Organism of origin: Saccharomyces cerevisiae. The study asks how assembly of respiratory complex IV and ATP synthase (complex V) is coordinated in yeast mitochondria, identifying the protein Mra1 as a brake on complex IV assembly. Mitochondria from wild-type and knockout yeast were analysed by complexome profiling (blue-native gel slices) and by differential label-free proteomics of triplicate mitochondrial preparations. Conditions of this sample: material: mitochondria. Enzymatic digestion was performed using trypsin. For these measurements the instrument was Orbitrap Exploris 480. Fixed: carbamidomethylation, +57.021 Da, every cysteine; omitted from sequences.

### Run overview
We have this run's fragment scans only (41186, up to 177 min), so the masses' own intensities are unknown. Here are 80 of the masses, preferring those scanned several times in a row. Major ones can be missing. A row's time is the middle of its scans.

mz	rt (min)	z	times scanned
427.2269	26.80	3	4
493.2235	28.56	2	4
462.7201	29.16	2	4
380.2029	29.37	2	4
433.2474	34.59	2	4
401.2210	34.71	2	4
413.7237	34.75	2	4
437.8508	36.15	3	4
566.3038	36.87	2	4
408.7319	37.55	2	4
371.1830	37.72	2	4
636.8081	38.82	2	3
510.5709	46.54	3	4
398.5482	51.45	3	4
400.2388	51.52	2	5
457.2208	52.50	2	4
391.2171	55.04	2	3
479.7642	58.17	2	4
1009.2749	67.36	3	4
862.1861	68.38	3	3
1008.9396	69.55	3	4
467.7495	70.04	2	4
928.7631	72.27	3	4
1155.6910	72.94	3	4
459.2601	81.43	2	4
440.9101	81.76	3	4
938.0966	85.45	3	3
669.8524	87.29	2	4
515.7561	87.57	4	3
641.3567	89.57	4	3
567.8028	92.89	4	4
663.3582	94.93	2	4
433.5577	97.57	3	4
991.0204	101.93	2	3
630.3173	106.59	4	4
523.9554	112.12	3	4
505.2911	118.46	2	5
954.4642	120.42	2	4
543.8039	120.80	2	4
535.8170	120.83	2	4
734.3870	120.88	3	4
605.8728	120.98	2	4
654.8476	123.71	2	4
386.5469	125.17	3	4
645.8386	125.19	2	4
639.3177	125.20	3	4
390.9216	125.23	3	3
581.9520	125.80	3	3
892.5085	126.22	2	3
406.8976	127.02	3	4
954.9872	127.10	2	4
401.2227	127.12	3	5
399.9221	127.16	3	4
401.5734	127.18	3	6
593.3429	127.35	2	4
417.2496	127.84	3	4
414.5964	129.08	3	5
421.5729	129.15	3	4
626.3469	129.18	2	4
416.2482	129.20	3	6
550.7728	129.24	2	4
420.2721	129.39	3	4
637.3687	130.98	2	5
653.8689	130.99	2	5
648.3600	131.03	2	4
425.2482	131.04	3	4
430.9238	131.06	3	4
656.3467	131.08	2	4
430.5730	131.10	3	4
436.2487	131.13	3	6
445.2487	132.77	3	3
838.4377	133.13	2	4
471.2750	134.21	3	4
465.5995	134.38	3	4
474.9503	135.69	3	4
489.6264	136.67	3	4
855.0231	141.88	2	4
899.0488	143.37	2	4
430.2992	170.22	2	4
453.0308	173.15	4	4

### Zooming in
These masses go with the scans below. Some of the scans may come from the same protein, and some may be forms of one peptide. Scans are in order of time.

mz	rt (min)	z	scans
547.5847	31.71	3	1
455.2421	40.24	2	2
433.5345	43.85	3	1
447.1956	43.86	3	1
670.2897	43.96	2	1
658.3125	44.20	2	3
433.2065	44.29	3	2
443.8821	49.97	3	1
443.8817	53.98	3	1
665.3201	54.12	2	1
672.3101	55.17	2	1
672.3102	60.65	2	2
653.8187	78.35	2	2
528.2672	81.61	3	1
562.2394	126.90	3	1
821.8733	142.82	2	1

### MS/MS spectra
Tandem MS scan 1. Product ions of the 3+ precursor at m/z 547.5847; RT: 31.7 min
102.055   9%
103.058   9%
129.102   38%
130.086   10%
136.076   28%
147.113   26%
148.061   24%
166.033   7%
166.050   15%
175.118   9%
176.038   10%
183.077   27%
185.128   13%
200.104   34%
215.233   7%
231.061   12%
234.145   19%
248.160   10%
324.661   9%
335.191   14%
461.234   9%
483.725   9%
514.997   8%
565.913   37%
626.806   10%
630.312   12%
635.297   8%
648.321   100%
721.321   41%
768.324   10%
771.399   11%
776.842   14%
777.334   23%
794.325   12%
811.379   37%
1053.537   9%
Match: AQGDDTNKYPSETSK (confidence 99%)
Protein: 3,2-trans-enoyl-CoA isomerase (ECI1, Q05871)
Matched peaks:
147.113	y(1)+
234.145	y(2)+
335.191	y(3)+
648.321	y(6)+
324.661	y(6)++
811.379	y(7)+
1053.537	y(9)+
635.297	y(11)++
721.321	y(13)++
200.104	b(2)+
129.102	y(1)-H2O+
130.086	y(1)-NH3+
630.312	y(6)-H2O+
461.234	y(8)-H2O++
776.842	y(14)-NH3++
183.077	b(2)-NH3+
231.061	int(DD)
102.055	imm(E)
136.076	imm(Y)

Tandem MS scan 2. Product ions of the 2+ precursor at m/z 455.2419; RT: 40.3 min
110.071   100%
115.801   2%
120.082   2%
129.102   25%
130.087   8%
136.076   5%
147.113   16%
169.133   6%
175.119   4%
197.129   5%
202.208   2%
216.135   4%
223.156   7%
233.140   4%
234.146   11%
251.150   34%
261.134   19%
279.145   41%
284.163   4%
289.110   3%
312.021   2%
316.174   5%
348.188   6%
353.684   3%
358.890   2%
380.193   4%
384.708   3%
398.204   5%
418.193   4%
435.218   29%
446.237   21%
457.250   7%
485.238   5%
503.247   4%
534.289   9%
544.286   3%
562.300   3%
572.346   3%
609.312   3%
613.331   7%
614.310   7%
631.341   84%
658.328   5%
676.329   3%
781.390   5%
Match: (fo)-LHPVSNSK (confidence 85%)
Protein: Mitochondrial import inner membrane translocase subunit TIM21 (TIM21, P53220)
Matched peaks:
147.113	y(1)+
234.146	y(2)+
348.188	y(3)+
435.218	y(4)+
534.289	y(5)+
631.341	y(6)+
316.174	y(6)++
384.708	y(7)++
279.145	b(2)+
562.300	b(5)+
129.102	y(1)-H2O+
130.087	y(1)-NH3+
216.135	y(2)-H2O+
418.193	y(4)-NH3+
613.331	y(6)-H2O+
614.310	y(6)-NH3+
261.134	b(2)-H2O+
544.286	b(5)-H2O+
658.328	b(6)-H2O+
251.150	a(2)+
446.237	parent-H2O++
169.133	int(PV-CO)
197.129	int(PV)
284.163	int(PVS)
398.204	int(PVSN)
485.238	int(PVSNS)
110.071	imm(H)

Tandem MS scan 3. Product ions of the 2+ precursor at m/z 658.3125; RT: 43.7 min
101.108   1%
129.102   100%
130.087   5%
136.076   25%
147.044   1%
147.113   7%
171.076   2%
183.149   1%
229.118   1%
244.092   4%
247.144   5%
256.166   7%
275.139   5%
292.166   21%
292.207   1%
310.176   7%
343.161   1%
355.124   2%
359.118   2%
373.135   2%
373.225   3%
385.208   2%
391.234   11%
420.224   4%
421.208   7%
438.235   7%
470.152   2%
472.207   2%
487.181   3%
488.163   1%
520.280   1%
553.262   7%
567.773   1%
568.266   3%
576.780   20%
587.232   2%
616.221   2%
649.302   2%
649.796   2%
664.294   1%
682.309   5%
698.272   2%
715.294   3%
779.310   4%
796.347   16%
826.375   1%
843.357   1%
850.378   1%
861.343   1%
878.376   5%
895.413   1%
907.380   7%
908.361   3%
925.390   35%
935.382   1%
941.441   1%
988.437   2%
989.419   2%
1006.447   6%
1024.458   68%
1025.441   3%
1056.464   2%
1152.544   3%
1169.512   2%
Match: YKVENEDQYK (confidence 99%)
Protein: Cytochrome c oxidase subunit 6, mitochondrial (COX6, P00427)
Matched peaks:
147.113	y(1)+
310.176	y(2)+
438.235	y(3)+
553.262	y(4)+
682.309	y(5)+
796.347	y(6)+
925.390	y(7)+
1024.458	y(8)+
1152.544	y(9)+
576.780	y(9)++
292.166	b(2)+
391.234	b(3)+
520.280	b(4)+
1006.447	b(8)+
1169.512	b(9)+
129.102	y(1)-H2O+
130.087	y(1)-NH3+
420.224	y(3)-H2O+
421.208	y(3)-NH3+
664.294	y(5)-H2O+
907.380	y(7)-H2O+
908.361	y(7)-NH3+
567.773	y(9)-H2O++
568.266	y(9)-NH3++
275.139	b(2)-NH3+
373.225	b(3)-H2O+
988.437	b(8)-H2O+
989.419	b(8)-NH3+
649.302	parent-H2O++
649.796	parent-NH3++
229.118	int(VE)
244.092	int(EN)
343.161	int(VEN)
355.124	int(ENE-H2O)
359.118	int(NED)
373.135	int(ENE)
472.207	int(VENE)
487.181	int(NEDQ)
488.163	int(ENED)
101.108	imm(K)
136.076	imm(Y)

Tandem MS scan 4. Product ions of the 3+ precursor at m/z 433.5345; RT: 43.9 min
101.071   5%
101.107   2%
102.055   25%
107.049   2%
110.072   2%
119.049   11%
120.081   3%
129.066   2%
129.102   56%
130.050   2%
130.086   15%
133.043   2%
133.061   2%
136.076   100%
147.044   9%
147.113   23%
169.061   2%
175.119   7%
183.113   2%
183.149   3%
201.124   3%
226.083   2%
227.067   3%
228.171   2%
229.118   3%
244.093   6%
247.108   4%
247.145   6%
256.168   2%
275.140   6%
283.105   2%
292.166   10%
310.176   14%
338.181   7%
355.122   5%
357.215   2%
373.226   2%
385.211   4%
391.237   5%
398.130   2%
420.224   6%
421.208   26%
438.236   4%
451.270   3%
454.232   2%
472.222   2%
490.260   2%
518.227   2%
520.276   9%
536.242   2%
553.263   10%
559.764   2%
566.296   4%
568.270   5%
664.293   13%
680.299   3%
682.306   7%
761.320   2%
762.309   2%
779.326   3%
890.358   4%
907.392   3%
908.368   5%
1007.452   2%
Against scan 3, this peptide measures about 17.03 Da lighter. Shared peaks include scan 3's b(2)+, b(3)+, b(4)+, y(1)+, y(2)+, y(3)+, y(4)+ and y(5)+. Shifted by that mass, divided by the ion's charge: that scan's y(6)+ to 779.326, y(7)+ to 908.368, y(9)++ to 568.270.
Match: YKVEN(-nh3)EDQYK (confidence 75%)
Protein: Cytochrome c oxidase subunit 6, mitochondrial (COX6, P00427), if the peptide is right
Matched peaks:
147.113	y(1)+
310.176	y(2)+
438.236	y(3)+
553.263	y(4)+
682.306	y(5)+
779.326	y(6)+
908.368	y(7)+
568.270	y(9)++
292.166	b(2)+
391.237	b(3)+
520.276	b(4)+
129.102	y(1)-H2O+
130.086	y(1)-NH3+
420.224	y(3)-H2O+
421.208	y(3)-NH3+
536.242	y(4)-NH3+
664.293	y(5)-H2O+
761.320	y(6)-H2O+
890.358	y(7)-H2O+
275.140	b(2)-NH3+
373.226	b(3)-H2O+
201.124	int(VE-CO)
227.067	int(EN(-nh3))
228.171	int(KV)
229.118	int(VE)
244.093	int(DQ)
357.215	int(KVE)
454.232	int(KVEN(-nh3))
101.071	imm(Q)
101.107	imm(K)
102.055	imm(E)
136.076	imm(Y)

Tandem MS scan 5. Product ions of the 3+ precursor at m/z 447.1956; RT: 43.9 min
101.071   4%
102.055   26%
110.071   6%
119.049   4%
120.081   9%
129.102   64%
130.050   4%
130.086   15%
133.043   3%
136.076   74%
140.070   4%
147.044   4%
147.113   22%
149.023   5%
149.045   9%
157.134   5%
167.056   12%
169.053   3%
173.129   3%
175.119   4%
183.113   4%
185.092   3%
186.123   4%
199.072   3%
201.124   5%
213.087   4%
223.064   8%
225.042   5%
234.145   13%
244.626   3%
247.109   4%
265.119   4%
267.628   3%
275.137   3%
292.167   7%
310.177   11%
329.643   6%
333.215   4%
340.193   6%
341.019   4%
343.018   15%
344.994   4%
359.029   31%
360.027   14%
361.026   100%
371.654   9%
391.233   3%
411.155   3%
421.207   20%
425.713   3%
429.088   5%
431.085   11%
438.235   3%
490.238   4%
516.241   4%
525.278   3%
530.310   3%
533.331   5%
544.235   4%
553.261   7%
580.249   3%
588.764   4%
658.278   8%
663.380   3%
Relative to scan 3, the neutral mass is about 23.95 Da heavier. The peaks in common include scan 3's b(2)+, b(3)+, y(1)+, y(2)+, y(3)+ and y(4)+. Shifted by that mass, divided by the ion's charge: that scan's b(4)+ to 544.235, y(9)++ to 588.764.
Match: YKVENEDQYK with an aluminium ion in place of three protons (+23.958 Da); the site is not settled (confidence 90%)
Protein: Cytochrome c oxidase subunit 6, mitochondrial (COX6, P00427)
Matched peaks:
147.113	y(1)+
310.177	y(2)+
438.235	y(3)+
553.261	y(4)+
588.764	y(9)++
292.167	b(2)+
391.233	b(3)+
544.235	b(4)+
658.278	b(5)+
329.643	b(5)++
129.102	y(1)-H2O+
130.086	y(1)-NH3+
421.207	y(3)-NH3+
580.249	y(9)-NH3++
275.137	b(2)-NH3+
516.241	a(4)+
101.071	imm(Q)
102.055	imm(E)
136.076	imm(Y)

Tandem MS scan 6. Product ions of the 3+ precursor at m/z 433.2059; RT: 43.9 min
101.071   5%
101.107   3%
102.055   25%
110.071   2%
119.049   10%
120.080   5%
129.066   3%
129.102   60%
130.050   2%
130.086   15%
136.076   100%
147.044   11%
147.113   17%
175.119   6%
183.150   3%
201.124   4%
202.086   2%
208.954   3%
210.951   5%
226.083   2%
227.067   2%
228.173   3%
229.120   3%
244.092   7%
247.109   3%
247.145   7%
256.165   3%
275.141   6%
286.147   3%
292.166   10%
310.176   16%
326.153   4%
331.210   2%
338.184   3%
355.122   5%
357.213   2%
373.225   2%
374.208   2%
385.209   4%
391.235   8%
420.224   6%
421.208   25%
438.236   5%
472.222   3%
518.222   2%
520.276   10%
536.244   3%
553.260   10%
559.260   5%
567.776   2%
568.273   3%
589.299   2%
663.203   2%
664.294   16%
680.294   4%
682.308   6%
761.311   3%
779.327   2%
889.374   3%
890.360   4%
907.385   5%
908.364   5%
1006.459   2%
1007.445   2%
Relative to scan 3, this peptide measures about 18.01 Da lighter. Shared peaks include that scan's b(2)+, b(3)+, b(4)+, y(1)+, y(2)+, y(3)+ and y(4)+. Moved by the same mass, divided by the ion's charge: scan 3's y(5)+ to 664.294, y(7)+ to 907.385, y(9)++ to 567.776.
Match: YKVENE(-h2o)DQYK (confidence 65%); alternatively YKVENED(-h2o)QYK (confidence 10%); alternatively YKVE(-h2o)NEDQYK (confidence 10%)
Protein: Cytochrome c oxidase subunit 6, mitochondrial (COX6, P00427)
Matched peaks, taking the likeliest candidate:
147.113	y(1)+
310.176	y(2)+
438.236	y(3)+
553.260	y(4)+
664.294	y(5)+
907.385	y(7)+
567.776	y(9)++
292.166	b(2)+
391.235	b(3)+
520.276	b(4)+
129.102	y(1)-H2O+
130.086	y(1)-NH3+
420.224	y(3)-H2O+
421.208	y(3)-NH3+
761.311	y(6)-NH3+
889.374	y(7)-H2O+
890.360	y(7)-NH3+
559.260	y(9)-NH3++
275.141	b(2)-NH3+
373.225	b(3)-H2O+
374.208	b(3)-NH3+
201.124	int(VE-CO)
226.083	int(NE(-h2o))
227.067	int(E(-h2o)D)
228.173	int(KV)
229.120	int(VE)
244.092	int(EN)
355.122	int(ENE(-h2o))
357.213	int(KVE)
101.071	imm(Q)
101.107	imm(K)
102.055	imm(E)
136.076	imm(Y)

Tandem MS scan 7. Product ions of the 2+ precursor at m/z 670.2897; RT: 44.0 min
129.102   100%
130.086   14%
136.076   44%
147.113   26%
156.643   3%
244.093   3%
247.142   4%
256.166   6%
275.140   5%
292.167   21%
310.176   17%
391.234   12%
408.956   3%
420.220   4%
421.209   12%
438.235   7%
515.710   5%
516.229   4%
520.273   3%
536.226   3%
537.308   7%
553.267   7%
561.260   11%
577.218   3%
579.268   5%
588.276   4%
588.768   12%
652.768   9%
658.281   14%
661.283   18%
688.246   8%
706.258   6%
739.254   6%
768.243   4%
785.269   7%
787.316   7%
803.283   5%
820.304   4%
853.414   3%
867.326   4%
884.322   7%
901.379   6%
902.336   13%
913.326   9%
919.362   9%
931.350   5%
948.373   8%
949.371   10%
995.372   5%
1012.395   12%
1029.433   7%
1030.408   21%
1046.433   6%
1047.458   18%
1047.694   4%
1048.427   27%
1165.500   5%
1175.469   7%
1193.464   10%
Same neutral mass as scan 5, at another charge and at about the same time. A modification may sit on another residue here, which would move the fragments between the two sites. Shared peaks include scan 5's b(2)+, b(3)+, y(1)+, y(2)+, y(3)+, y(4)+ and y(9)++.
Match: YKVENEDQYK + an aluminium ion in place of three protons (+23.958 Da) (site open) (confidence 90%)
Protein: Cytochrome c oxidase subunit 6, mitochondrial (COX6, P00427)
Matched peaks:
147.113	y(1)+
310.176	y(2)+
438.235	y(3)+
553.267	y(4)+
706.258	y(5)+
820.304	y(6)+
1048.427	y(8)+
588.768	y(9)++
292.167	b(2)+
391.234	b(3)+
520.273	b(4)+
787.316	b(6)+
902.336	b(7)+
1030.408	b(8)+
515.710	b(8)++
1193.464	b(9)+
129.102	y(1)-H2O+
130.086	y(1)-NH3+
421.209	y(3)-NH3+
536.226	y(4)-NH3+
688.246	y(5)-H2O+
803.283	y(6)-NH3+
931.350	y(7)-H2O+
275.140	b(2)-NH3+
884.322	b(7)-H2O+
1012.395	b(8)-H2O+
1175.469	b(9)-H2O+
661.283	parent-H2O++
244.093	int(EN)
136.076	imm(Y)

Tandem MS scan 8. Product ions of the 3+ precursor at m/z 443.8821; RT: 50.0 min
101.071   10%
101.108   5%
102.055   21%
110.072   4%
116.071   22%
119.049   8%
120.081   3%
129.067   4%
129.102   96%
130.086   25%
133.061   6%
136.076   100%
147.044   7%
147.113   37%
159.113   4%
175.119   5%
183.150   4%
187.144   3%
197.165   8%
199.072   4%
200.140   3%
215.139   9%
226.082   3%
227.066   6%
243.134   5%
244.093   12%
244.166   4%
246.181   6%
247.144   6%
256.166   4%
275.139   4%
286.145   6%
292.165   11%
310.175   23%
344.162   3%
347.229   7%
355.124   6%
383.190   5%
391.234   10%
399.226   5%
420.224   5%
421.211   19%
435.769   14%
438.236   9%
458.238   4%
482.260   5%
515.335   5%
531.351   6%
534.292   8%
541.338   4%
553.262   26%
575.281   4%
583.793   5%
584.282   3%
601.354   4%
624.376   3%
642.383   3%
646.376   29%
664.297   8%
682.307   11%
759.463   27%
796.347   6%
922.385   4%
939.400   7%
Relative to scan 3, the neutral mass is about 14.01 Da heavier. Recurring here: scan 3's b(2)+, b(3)+, y(1)+, y(2)+, y(3)+, y(4)+, y(5)+ and y(6)+. Moved by the same mass, divided by the ion's charge: that scan's b(4)+ to 534.292, y(7)+ to 939.400, y(9)++ to 583.793.
Match: YKVE(me)NEDQYK (confidence 90%)
Protein: Cytochrome c oxidase subunit 6, mitochondrial (COX6, P00427)
Matched peaks:
147.113	y(1)+
310.175	y(2)+
438.236	y(3)+
553.262	y(4)+
682.307	y(5)+
796.347	y(6)+
939.400	y(7)+
583.793	y(9)++
292.165	b(2)+
391.234	b(3)+
534.292	b(4)+
129.102	y(1)-H2O+
130.086	y(1)-NH3+
420.224	y(3)-H2O+
421.211	y(3)-NH3+
664.297	y(5)-H2O+
922.385	y(7)-NH3+
575.281	y(9)-NH3++
275.139	b(2)-NH3+
215.139	int(VE(me)-CO)
226.082	int(NE-H2O)
243.134	int(VE(me))
244.093	int(NE)
101.071	imm(Q)
101.108	imm(K)
102.055	imm(E)
136.076	imm(Y)

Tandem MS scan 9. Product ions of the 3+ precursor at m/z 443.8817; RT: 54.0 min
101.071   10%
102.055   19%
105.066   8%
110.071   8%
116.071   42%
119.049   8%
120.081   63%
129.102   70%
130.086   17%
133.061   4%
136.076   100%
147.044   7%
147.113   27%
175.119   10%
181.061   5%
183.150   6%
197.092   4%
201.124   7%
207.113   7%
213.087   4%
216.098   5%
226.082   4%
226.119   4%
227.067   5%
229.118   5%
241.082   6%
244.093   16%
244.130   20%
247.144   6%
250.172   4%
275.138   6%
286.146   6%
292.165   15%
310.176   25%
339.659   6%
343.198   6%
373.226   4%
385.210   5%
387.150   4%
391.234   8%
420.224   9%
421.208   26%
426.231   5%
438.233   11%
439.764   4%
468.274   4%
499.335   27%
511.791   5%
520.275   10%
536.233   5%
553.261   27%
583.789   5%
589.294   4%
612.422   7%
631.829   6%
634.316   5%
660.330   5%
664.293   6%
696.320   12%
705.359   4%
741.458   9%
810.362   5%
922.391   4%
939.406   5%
The same precursor as scan 8, but 4 min later. A modification may sit on another residue here, which would move the fragments between the two sites. Shared peaks include scan 8's b(2)+, b(3)+, y(1)+, y(2)+, y(3)+, y(4)+, y(7)+ and y(9)++.
Match: YKVENE(me)DQYK (confidence 90%)
Protein: Cytochrome c oxidase subunit 6, mitochondrial (COX6, P00427)
Matched peaks:
147.113	y(1)+
310.176	y(2)+
438.233	y(3)+
553.261	y(4)+
696.320	y(5)+
810.362	y(6)+
939.406	y(7)+
583.789	y(9)++
292.165	b(2)+
391.234	b(3)+
520.275	b(4)+
634.316	b(5)+
129.102	y(1)-H2O+
130.086	y(1)-NH3+
420.224	y(3)-H2O+
421.208	y(3)-NH3+
536.233	y(4)-NH3+
339.659	y(5)-H2O++
275.138	b(2)-NH3+
373.226	b(3)-H2O+
201.124	int(VE-CO)
216.098	int(EN-CO)
226.082	int(EN-H2O)
229.118	int(VE)
244.093	int(EN)
387.150	int(ENE(me))
101.071	imm(Q)
102.055	imm(E)
136.076	imm(Y)

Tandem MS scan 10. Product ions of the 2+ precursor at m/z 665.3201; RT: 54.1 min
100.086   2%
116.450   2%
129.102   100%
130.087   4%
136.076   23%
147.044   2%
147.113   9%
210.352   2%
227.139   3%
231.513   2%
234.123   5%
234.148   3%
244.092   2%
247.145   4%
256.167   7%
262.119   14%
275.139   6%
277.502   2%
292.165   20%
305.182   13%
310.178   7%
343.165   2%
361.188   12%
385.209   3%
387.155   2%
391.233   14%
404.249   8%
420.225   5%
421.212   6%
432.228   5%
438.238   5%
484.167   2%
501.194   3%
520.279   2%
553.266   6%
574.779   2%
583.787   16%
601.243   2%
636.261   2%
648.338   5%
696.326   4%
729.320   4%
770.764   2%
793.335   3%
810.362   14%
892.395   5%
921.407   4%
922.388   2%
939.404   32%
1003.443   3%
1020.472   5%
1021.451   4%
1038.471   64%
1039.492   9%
The same neutral mass as scan 8, in a different charge state, but 4 min later. A modification may sit on another residue here, which would move the fragments between the two sites. Shared peaks include scan 8's b(2)+, b(3)+, y(1)+, y(2)+, y(3)+, y(4)+, y(7)+ and y(9)++.
Match: YKVENE(me)DQYK (confidence 85%)
Protein: Cytochrome c oxidase subunit 6, mitochondrial (COX6, P00427)
Matched peaks:
147.113	y(1)+
310.178	y(2)+
438.238	y(3)+
553.266	y(4)+
696.326	y(5)+
810.362	y(6)+
939.404	y(7)+
1038.471	y(8)+
583.787	y(9)++
292.165	b(2)+
391.233	b(3)+
520.279	b(4)+
892.395	b(7)+
1020.472	b(8)+
129.102	y(1)-H2O+
130.087	y(1)-NH3+
420.225	y(3)-H2O+
421.212	y(3)-NH3+
793.335	y(6)-NH3+
921.407	y(7)-H2O+
922.388	y(7)-NH3+
1021.451	y(8)-NH3+
574.779	y(9)-H2O++
275.139	b(2)-NH3+
1003.443	b(8)-NH3+
244.092	int(EN)
501.194	int(NE(me)DQ)
136.076	imm(Y)

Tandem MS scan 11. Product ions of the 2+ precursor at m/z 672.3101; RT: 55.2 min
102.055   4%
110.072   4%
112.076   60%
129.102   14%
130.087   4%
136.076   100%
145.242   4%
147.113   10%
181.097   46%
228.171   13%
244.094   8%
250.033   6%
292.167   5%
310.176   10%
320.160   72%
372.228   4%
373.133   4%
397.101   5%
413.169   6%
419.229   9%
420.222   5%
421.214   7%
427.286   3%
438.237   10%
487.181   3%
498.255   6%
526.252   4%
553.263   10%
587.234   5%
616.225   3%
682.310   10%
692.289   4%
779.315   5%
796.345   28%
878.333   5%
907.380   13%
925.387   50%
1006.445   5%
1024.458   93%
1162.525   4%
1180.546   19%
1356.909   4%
Relative to scan 3, the neutral mass is about 28.00 Da heavier. Recurring here: that scan's y(1)+, y(2)+, y(3)+, y(4)+, y(5)+, y(6)+, y(7)+ and y(8)+. Moved by the same mass: that scan's b(2)+ to 320.160, b(3)+ to 419.229, y(9)+ to 1180.546.
Match: YK(fo)VENEDQYK (confidence 90%)
Protein: Cytochrome c oxidase subunit 6, mitochondrial (COX6, P00427)
Matched peaks:
147.113	y(1)+
310.176	y(2)+
438.237	y(3)+
553.263	y(4)+
682.310	y(5)+
796.345	y(6)+
925.387	y(7)+
1024.458	y(8)+
1180.546	y(9)+
320.160	b(2)+
419.229	b(3)+
129.102	y(1)-H2O+
130.087	y(1)-NH3+
420.222	y(3)-H2O+
421.214	y(3)-NH3+
779.315	y(6)-NH3+
907.380	y(7)-H2O+
1006.445	y(8)-H2O+
1162.525	y(9)-H2O+
292.167	a(2)+
244.094	int(EN)
373.133	int(ENE)
487.181	int(NEDQ)
102.055	imm(E)
136.076	imm(Y)

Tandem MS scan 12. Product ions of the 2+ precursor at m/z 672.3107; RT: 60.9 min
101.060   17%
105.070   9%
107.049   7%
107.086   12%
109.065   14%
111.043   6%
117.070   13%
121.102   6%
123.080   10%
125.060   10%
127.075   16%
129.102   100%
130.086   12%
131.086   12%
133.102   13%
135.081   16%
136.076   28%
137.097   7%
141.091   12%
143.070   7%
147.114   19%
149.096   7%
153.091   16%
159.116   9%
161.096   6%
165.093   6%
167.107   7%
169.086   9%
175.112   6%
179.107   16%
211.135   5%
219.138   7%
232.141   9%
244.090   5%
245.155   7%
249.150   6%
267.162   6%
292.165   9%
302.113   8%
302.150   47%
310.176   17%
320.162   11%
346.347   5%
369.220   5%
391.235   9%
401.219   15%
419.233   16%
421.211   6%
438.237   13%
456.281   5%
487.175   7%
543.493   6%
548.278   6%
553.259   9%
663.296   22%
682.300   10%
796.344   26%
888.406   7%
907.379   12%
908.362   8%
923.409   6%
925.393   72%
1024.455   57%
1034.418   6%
Same precursor as scan 11, but 6 min later. A modification may sit on another residue here, which would move the fragments between the two sites. Shared peaks include that scan's y(1)+, y(2)+, y(3)+, y(4)+, y(5)+, y(6)+, y(7)+ and y(8)+.
Match: (fo)-YKVENEDQYK (confidence 90%)
Protein: Cytochrome c oxidase subunit 6, mitochondrial (COX6, P00427)
Matched peaks:
147.114	y(1)+
310.176	y(2)+
438.237	y(3)+
553.259	y(4)+
682.300	y(5)+
796.344	y(6)+
925.393	y(7)+
1024.455	y(8)+
320.162	b(2)+
419.233	b(3)+
548.278	b(4)+
129.102	y(1)-H2O+
130.086	y(1)-NH3+
421.211	y(3)-NH3+
907.379	y(7)-H2O+
908.362	y(7)-NH3+
302.150	b(2)-H2O+
401.219	b(3)-H2O+
292.165	a(2)+
391.235	a(3)+
663.296	parent-H2O++
136.076	imm(Y)

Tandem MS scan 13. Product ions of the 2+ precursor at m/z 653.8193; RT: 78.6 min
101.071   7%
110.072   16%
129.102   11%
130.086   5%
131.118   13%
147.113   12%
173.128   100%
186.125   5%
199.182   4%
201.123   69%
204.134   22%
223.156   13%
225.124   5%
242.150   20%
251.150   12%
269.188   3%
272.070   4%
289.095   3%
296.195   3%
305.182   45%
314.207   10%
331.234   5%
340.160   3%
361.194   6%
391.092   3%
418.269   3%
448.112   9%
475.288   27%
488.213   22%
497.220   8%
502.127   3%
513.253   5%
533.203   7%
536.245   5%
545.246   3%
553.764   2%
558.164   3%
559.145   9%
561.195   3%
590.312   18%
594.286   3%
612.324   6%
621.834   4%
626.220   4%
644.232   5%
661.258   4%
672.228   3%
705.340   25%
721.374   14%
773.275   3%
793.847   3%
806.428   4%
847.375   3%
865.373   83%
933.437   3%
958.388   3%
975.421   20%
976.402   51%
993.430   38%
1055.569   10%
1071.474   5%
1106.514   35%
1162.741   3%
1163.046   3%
Match: SLLQCDDGITGK (confidence 99%)
Protein: Mitochondrial import inner membrane translocase subunit TIM21 (TIM21, P53220)
Matched peaks:
147.113	y(1)+
204.134	y(2)+
305.182	y(3)+
418.269	y(4)+
475.288	y(5)+
590.312	y(6)+
705.340	y(7)+
865.373	y(8)+
993.430	y(9)+
497.220	y(9)++
1106.514	y(10)+
553.764	y(10)++
201.123	b(2)+
314.207	b(3)+
129.102	y(1)-H2O+
130.086	y(1)-NH3+
186.125	y(2)-H2O+
975.421	y(9)-H2O+
976.402	y(9)-NH3+
488.213	y(9)-H2O++
545.246	y(10)-NH3++
296.195	b(3)-H2O+
173.128	a(2)+
242.150	int(LQ)
289.095	int(QC)
391.092	int(CDD)
448.112	int(CDDG)
101.071	imm(Q)

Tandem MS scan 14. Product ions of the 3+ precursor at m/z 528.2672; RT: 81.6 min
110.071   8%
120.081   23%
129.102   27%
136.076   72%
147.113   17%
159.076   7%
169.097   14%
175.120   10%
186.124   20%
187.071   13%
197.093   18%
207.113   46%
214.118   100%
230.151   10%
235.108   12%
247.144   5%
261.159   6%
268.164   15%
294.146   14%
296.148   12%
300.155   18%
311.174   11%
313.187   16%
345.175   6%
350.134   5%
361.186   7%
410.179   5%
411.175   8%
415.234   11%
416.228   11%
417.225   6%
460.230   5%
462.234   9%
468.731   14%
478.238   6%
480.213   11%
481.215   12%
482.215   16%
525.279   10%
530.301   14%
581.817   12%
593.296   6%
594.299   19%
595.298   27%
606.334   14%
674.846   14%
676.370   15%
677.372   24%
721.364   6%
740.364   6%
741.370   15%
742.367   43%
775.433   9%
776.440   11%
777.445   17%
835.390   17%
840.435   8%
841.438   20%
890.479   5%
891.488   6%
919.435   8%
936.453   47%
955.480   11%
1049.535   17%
Match: AYGELITNDKW(ox)TR (confidence 75%)
Protein: Mitochondrial import inner membrane translocase subunit TIM21 (TIM21, P53220), if the peptide is right
Matched peaks:
175.120	y(1)+
478.238	y(3)+
606.334	y(4)+
721.364	y(5)+
361.186	y(5)++
835.390	y(6)+
936.453	y(7)+
468.731	y(7)++
1049.535	y(8)+
525.279	y(8)++
581.817	y(9)++
674.846	y(11)++
235.108	b(2)+
460.230	y(3)-H2O+
919.435	y(7)-NH3+
207.113	a(2)+
300.155	int(GEL)
350.134	int(YGE)
136.076	imm(Y)

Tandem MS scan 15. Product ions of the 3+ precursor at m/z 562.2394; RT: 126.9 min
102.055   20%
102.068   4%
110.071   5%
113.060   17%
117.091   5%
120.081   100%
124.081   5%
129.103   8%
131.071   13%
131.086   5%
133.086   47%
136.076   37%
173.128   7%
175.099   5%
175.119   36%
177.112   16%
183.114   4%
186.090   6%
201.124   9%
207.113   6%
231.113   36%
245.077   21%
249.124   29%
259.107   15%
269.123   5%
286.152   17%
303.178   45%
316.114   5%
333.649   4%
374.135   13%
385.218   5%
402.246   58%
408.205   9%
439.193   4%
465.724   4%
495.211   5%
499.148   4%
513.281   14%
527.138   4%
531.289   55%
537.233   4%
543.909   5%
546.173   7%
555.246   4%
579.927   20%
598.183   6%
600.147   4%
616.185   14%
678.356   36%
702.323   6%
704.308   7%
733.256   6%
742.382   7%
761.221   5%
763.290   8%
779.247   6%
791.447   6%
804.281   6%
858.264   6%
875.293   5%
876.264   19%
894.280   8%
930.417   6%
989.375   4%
Match: EFDEAYDLFEVQR plus an aluminium ion in place of three protons (+23.958 Da), site not determined (confidence 90%)
Protein: Cytochrome c oxidase subunit 6, mitochondrial (COX6, P00427)
Matched peaks:
175.119	y(1)+
303.178	y(2)+
402.246	y(3)+
531.289	y(4)+
678.356	y(5)+
791.447	y(6)+
616.185	b(5)+
779.247	b(6)+
894.280	b(7)+
286.152	y(2)-NH3+
385.218	y(3)-NH3+
513.281	y(4)-H2O+
259.107	b(2)-H2O+
527.138	b(4)-H2O+
876.264	b(7)-H2O+
102.055	a(1)+
249.124	a(2)+
120.081	imm(F)
136.076	imm(Y)

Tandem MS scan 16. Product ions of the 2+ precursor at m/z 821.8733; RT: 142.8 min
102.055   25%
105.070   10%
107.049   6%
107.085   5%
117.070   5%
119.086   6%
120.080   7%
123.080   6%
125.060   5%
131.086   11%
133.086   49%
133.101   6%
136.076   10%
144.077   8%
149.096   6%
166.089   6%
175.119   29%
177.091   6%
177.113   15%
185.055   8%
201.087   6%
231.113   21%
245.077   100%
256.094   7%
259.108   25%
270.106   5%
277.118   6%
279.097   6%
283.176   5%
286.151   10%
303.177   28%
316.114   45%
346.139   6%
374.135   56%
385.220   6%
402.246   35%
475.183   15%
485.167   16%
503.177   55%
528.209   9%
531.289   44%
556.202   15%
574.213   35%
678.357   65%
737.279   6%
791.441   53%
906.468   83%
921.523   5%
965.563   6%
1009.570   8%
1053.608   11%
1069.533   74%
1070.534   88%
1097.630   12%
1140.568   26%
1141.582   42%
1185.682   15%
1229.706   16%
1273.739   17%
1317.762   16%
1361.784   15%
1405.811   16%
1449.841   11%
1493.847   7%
Compared with scan 15, the neutral mass is about 41.96 Da lighter. Shared peaks include scan 15's y(1)+, y(2)+, y(3)+, y(4)+, y(5)+ and y(6)+. Shifted by that mass: scan 15's b(5)+ to 574.213, b(6)+ to 737.279.
Match: (pyro)-EFDEAYDLFEVQR (confidence 70%)
Protein: Cytochrome c oxidase subunit 6, mitochondrial (COX6, P00427), if the peptide is right
Matched peaks:
175.119	y(1)+
303.177	y(2)+
402.246	y(3)+
531.289	y(4)+
678.357	y(5)+
791.441	y(6)+
906.468	y(7)+
1069.533	y(8)+
1140.568	y(9)+
259.108	b(2)+
374.135	b(3)+
503.177	b(4)+
574.213	b(5)+
737.279	b(6)+
286.151	y(2)-NH3+
385.220	y(3)-NH3+
485.167	b(4)-H2O+
556.202	b(5)-H2O+
231.113	a(2)+
346.139	a(3)+
475.183	a(4)+
201.087	int(EA)
245.077	int(DE)
277.118	int(FE)
279.097	int(YD)
316.114	int(DEA)
102.055	imm(E)
120.080	imm(F)
136.076	imm(Y)
1070.534	y(8)+ isotope

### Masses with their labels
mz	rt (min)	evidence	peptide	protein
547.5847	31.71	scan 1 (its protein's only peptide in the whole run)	AQGDDTNKYPSETSK	ECI1 (rests on one peptide)
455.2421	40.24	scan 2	(fo)-LHPVSNSK	TIM21
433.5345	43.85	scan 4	YKVEN(-nh3)EDQYK (uncertain)	COX6, if the peptide is right
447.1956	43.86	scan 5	YKVENEDQYK with an aluminium ion in place of three protons (+23.958 Da) (unlocalised)	COX6
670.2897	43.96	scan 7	YKVENEDQYK with an aluminium ion in place of three protons (+23.958 Da); the site is not settled	COX6
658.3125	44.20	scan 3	YKVENEDQYK	COX6
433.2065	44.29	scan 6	YKVENE(-h2o)DQYK (site uncertain)	COX6
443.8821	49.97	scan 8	YKVE(me)NEDQYK	COX6
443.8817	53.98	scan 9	YKVENE(me)DQYK	COX6
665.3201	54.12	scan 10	YKVENE(me)DQYK	COX6
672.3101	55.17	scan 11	YK(fo)VENEDQYK	COX6
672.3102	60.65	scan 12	(fo)-YKVENEDQYK	COX6
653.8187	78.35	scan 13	SLLQCDDGITGK	TIM21
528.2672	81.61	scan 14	AYGELITNDKW(ox)TR (uncertain)	TIM21, if the peptide is right
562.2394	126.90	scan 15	EFDEAYDLFEVQR with an aluminium ion in place of three protons (+23.958 Da) (unlocalised)	COX6
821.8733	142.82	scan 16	(pyro)-EFDEAYDLFEVQR (uncertain)	COX6, if the peptide is right

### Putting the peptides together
- Scans 2 and 13: 2 peptides of Mitochondrial import inner membrane translocase subunit TIM21 (TIM21, P53220). These scans cover residues 124-135 and 220-227 of its 239 residues. Scan 14 may belong here too.
- Scans 3, 5, 6, 7, 8, 9, 10, 11, 12 and 15: 2 peptides of Cytochrome c oxidase subunit 6, mitochondrial (COX6, P00427). These scans cover residues 59-71 and 113-122 of its 148 residues. Scans 4 and 16 may belong here too.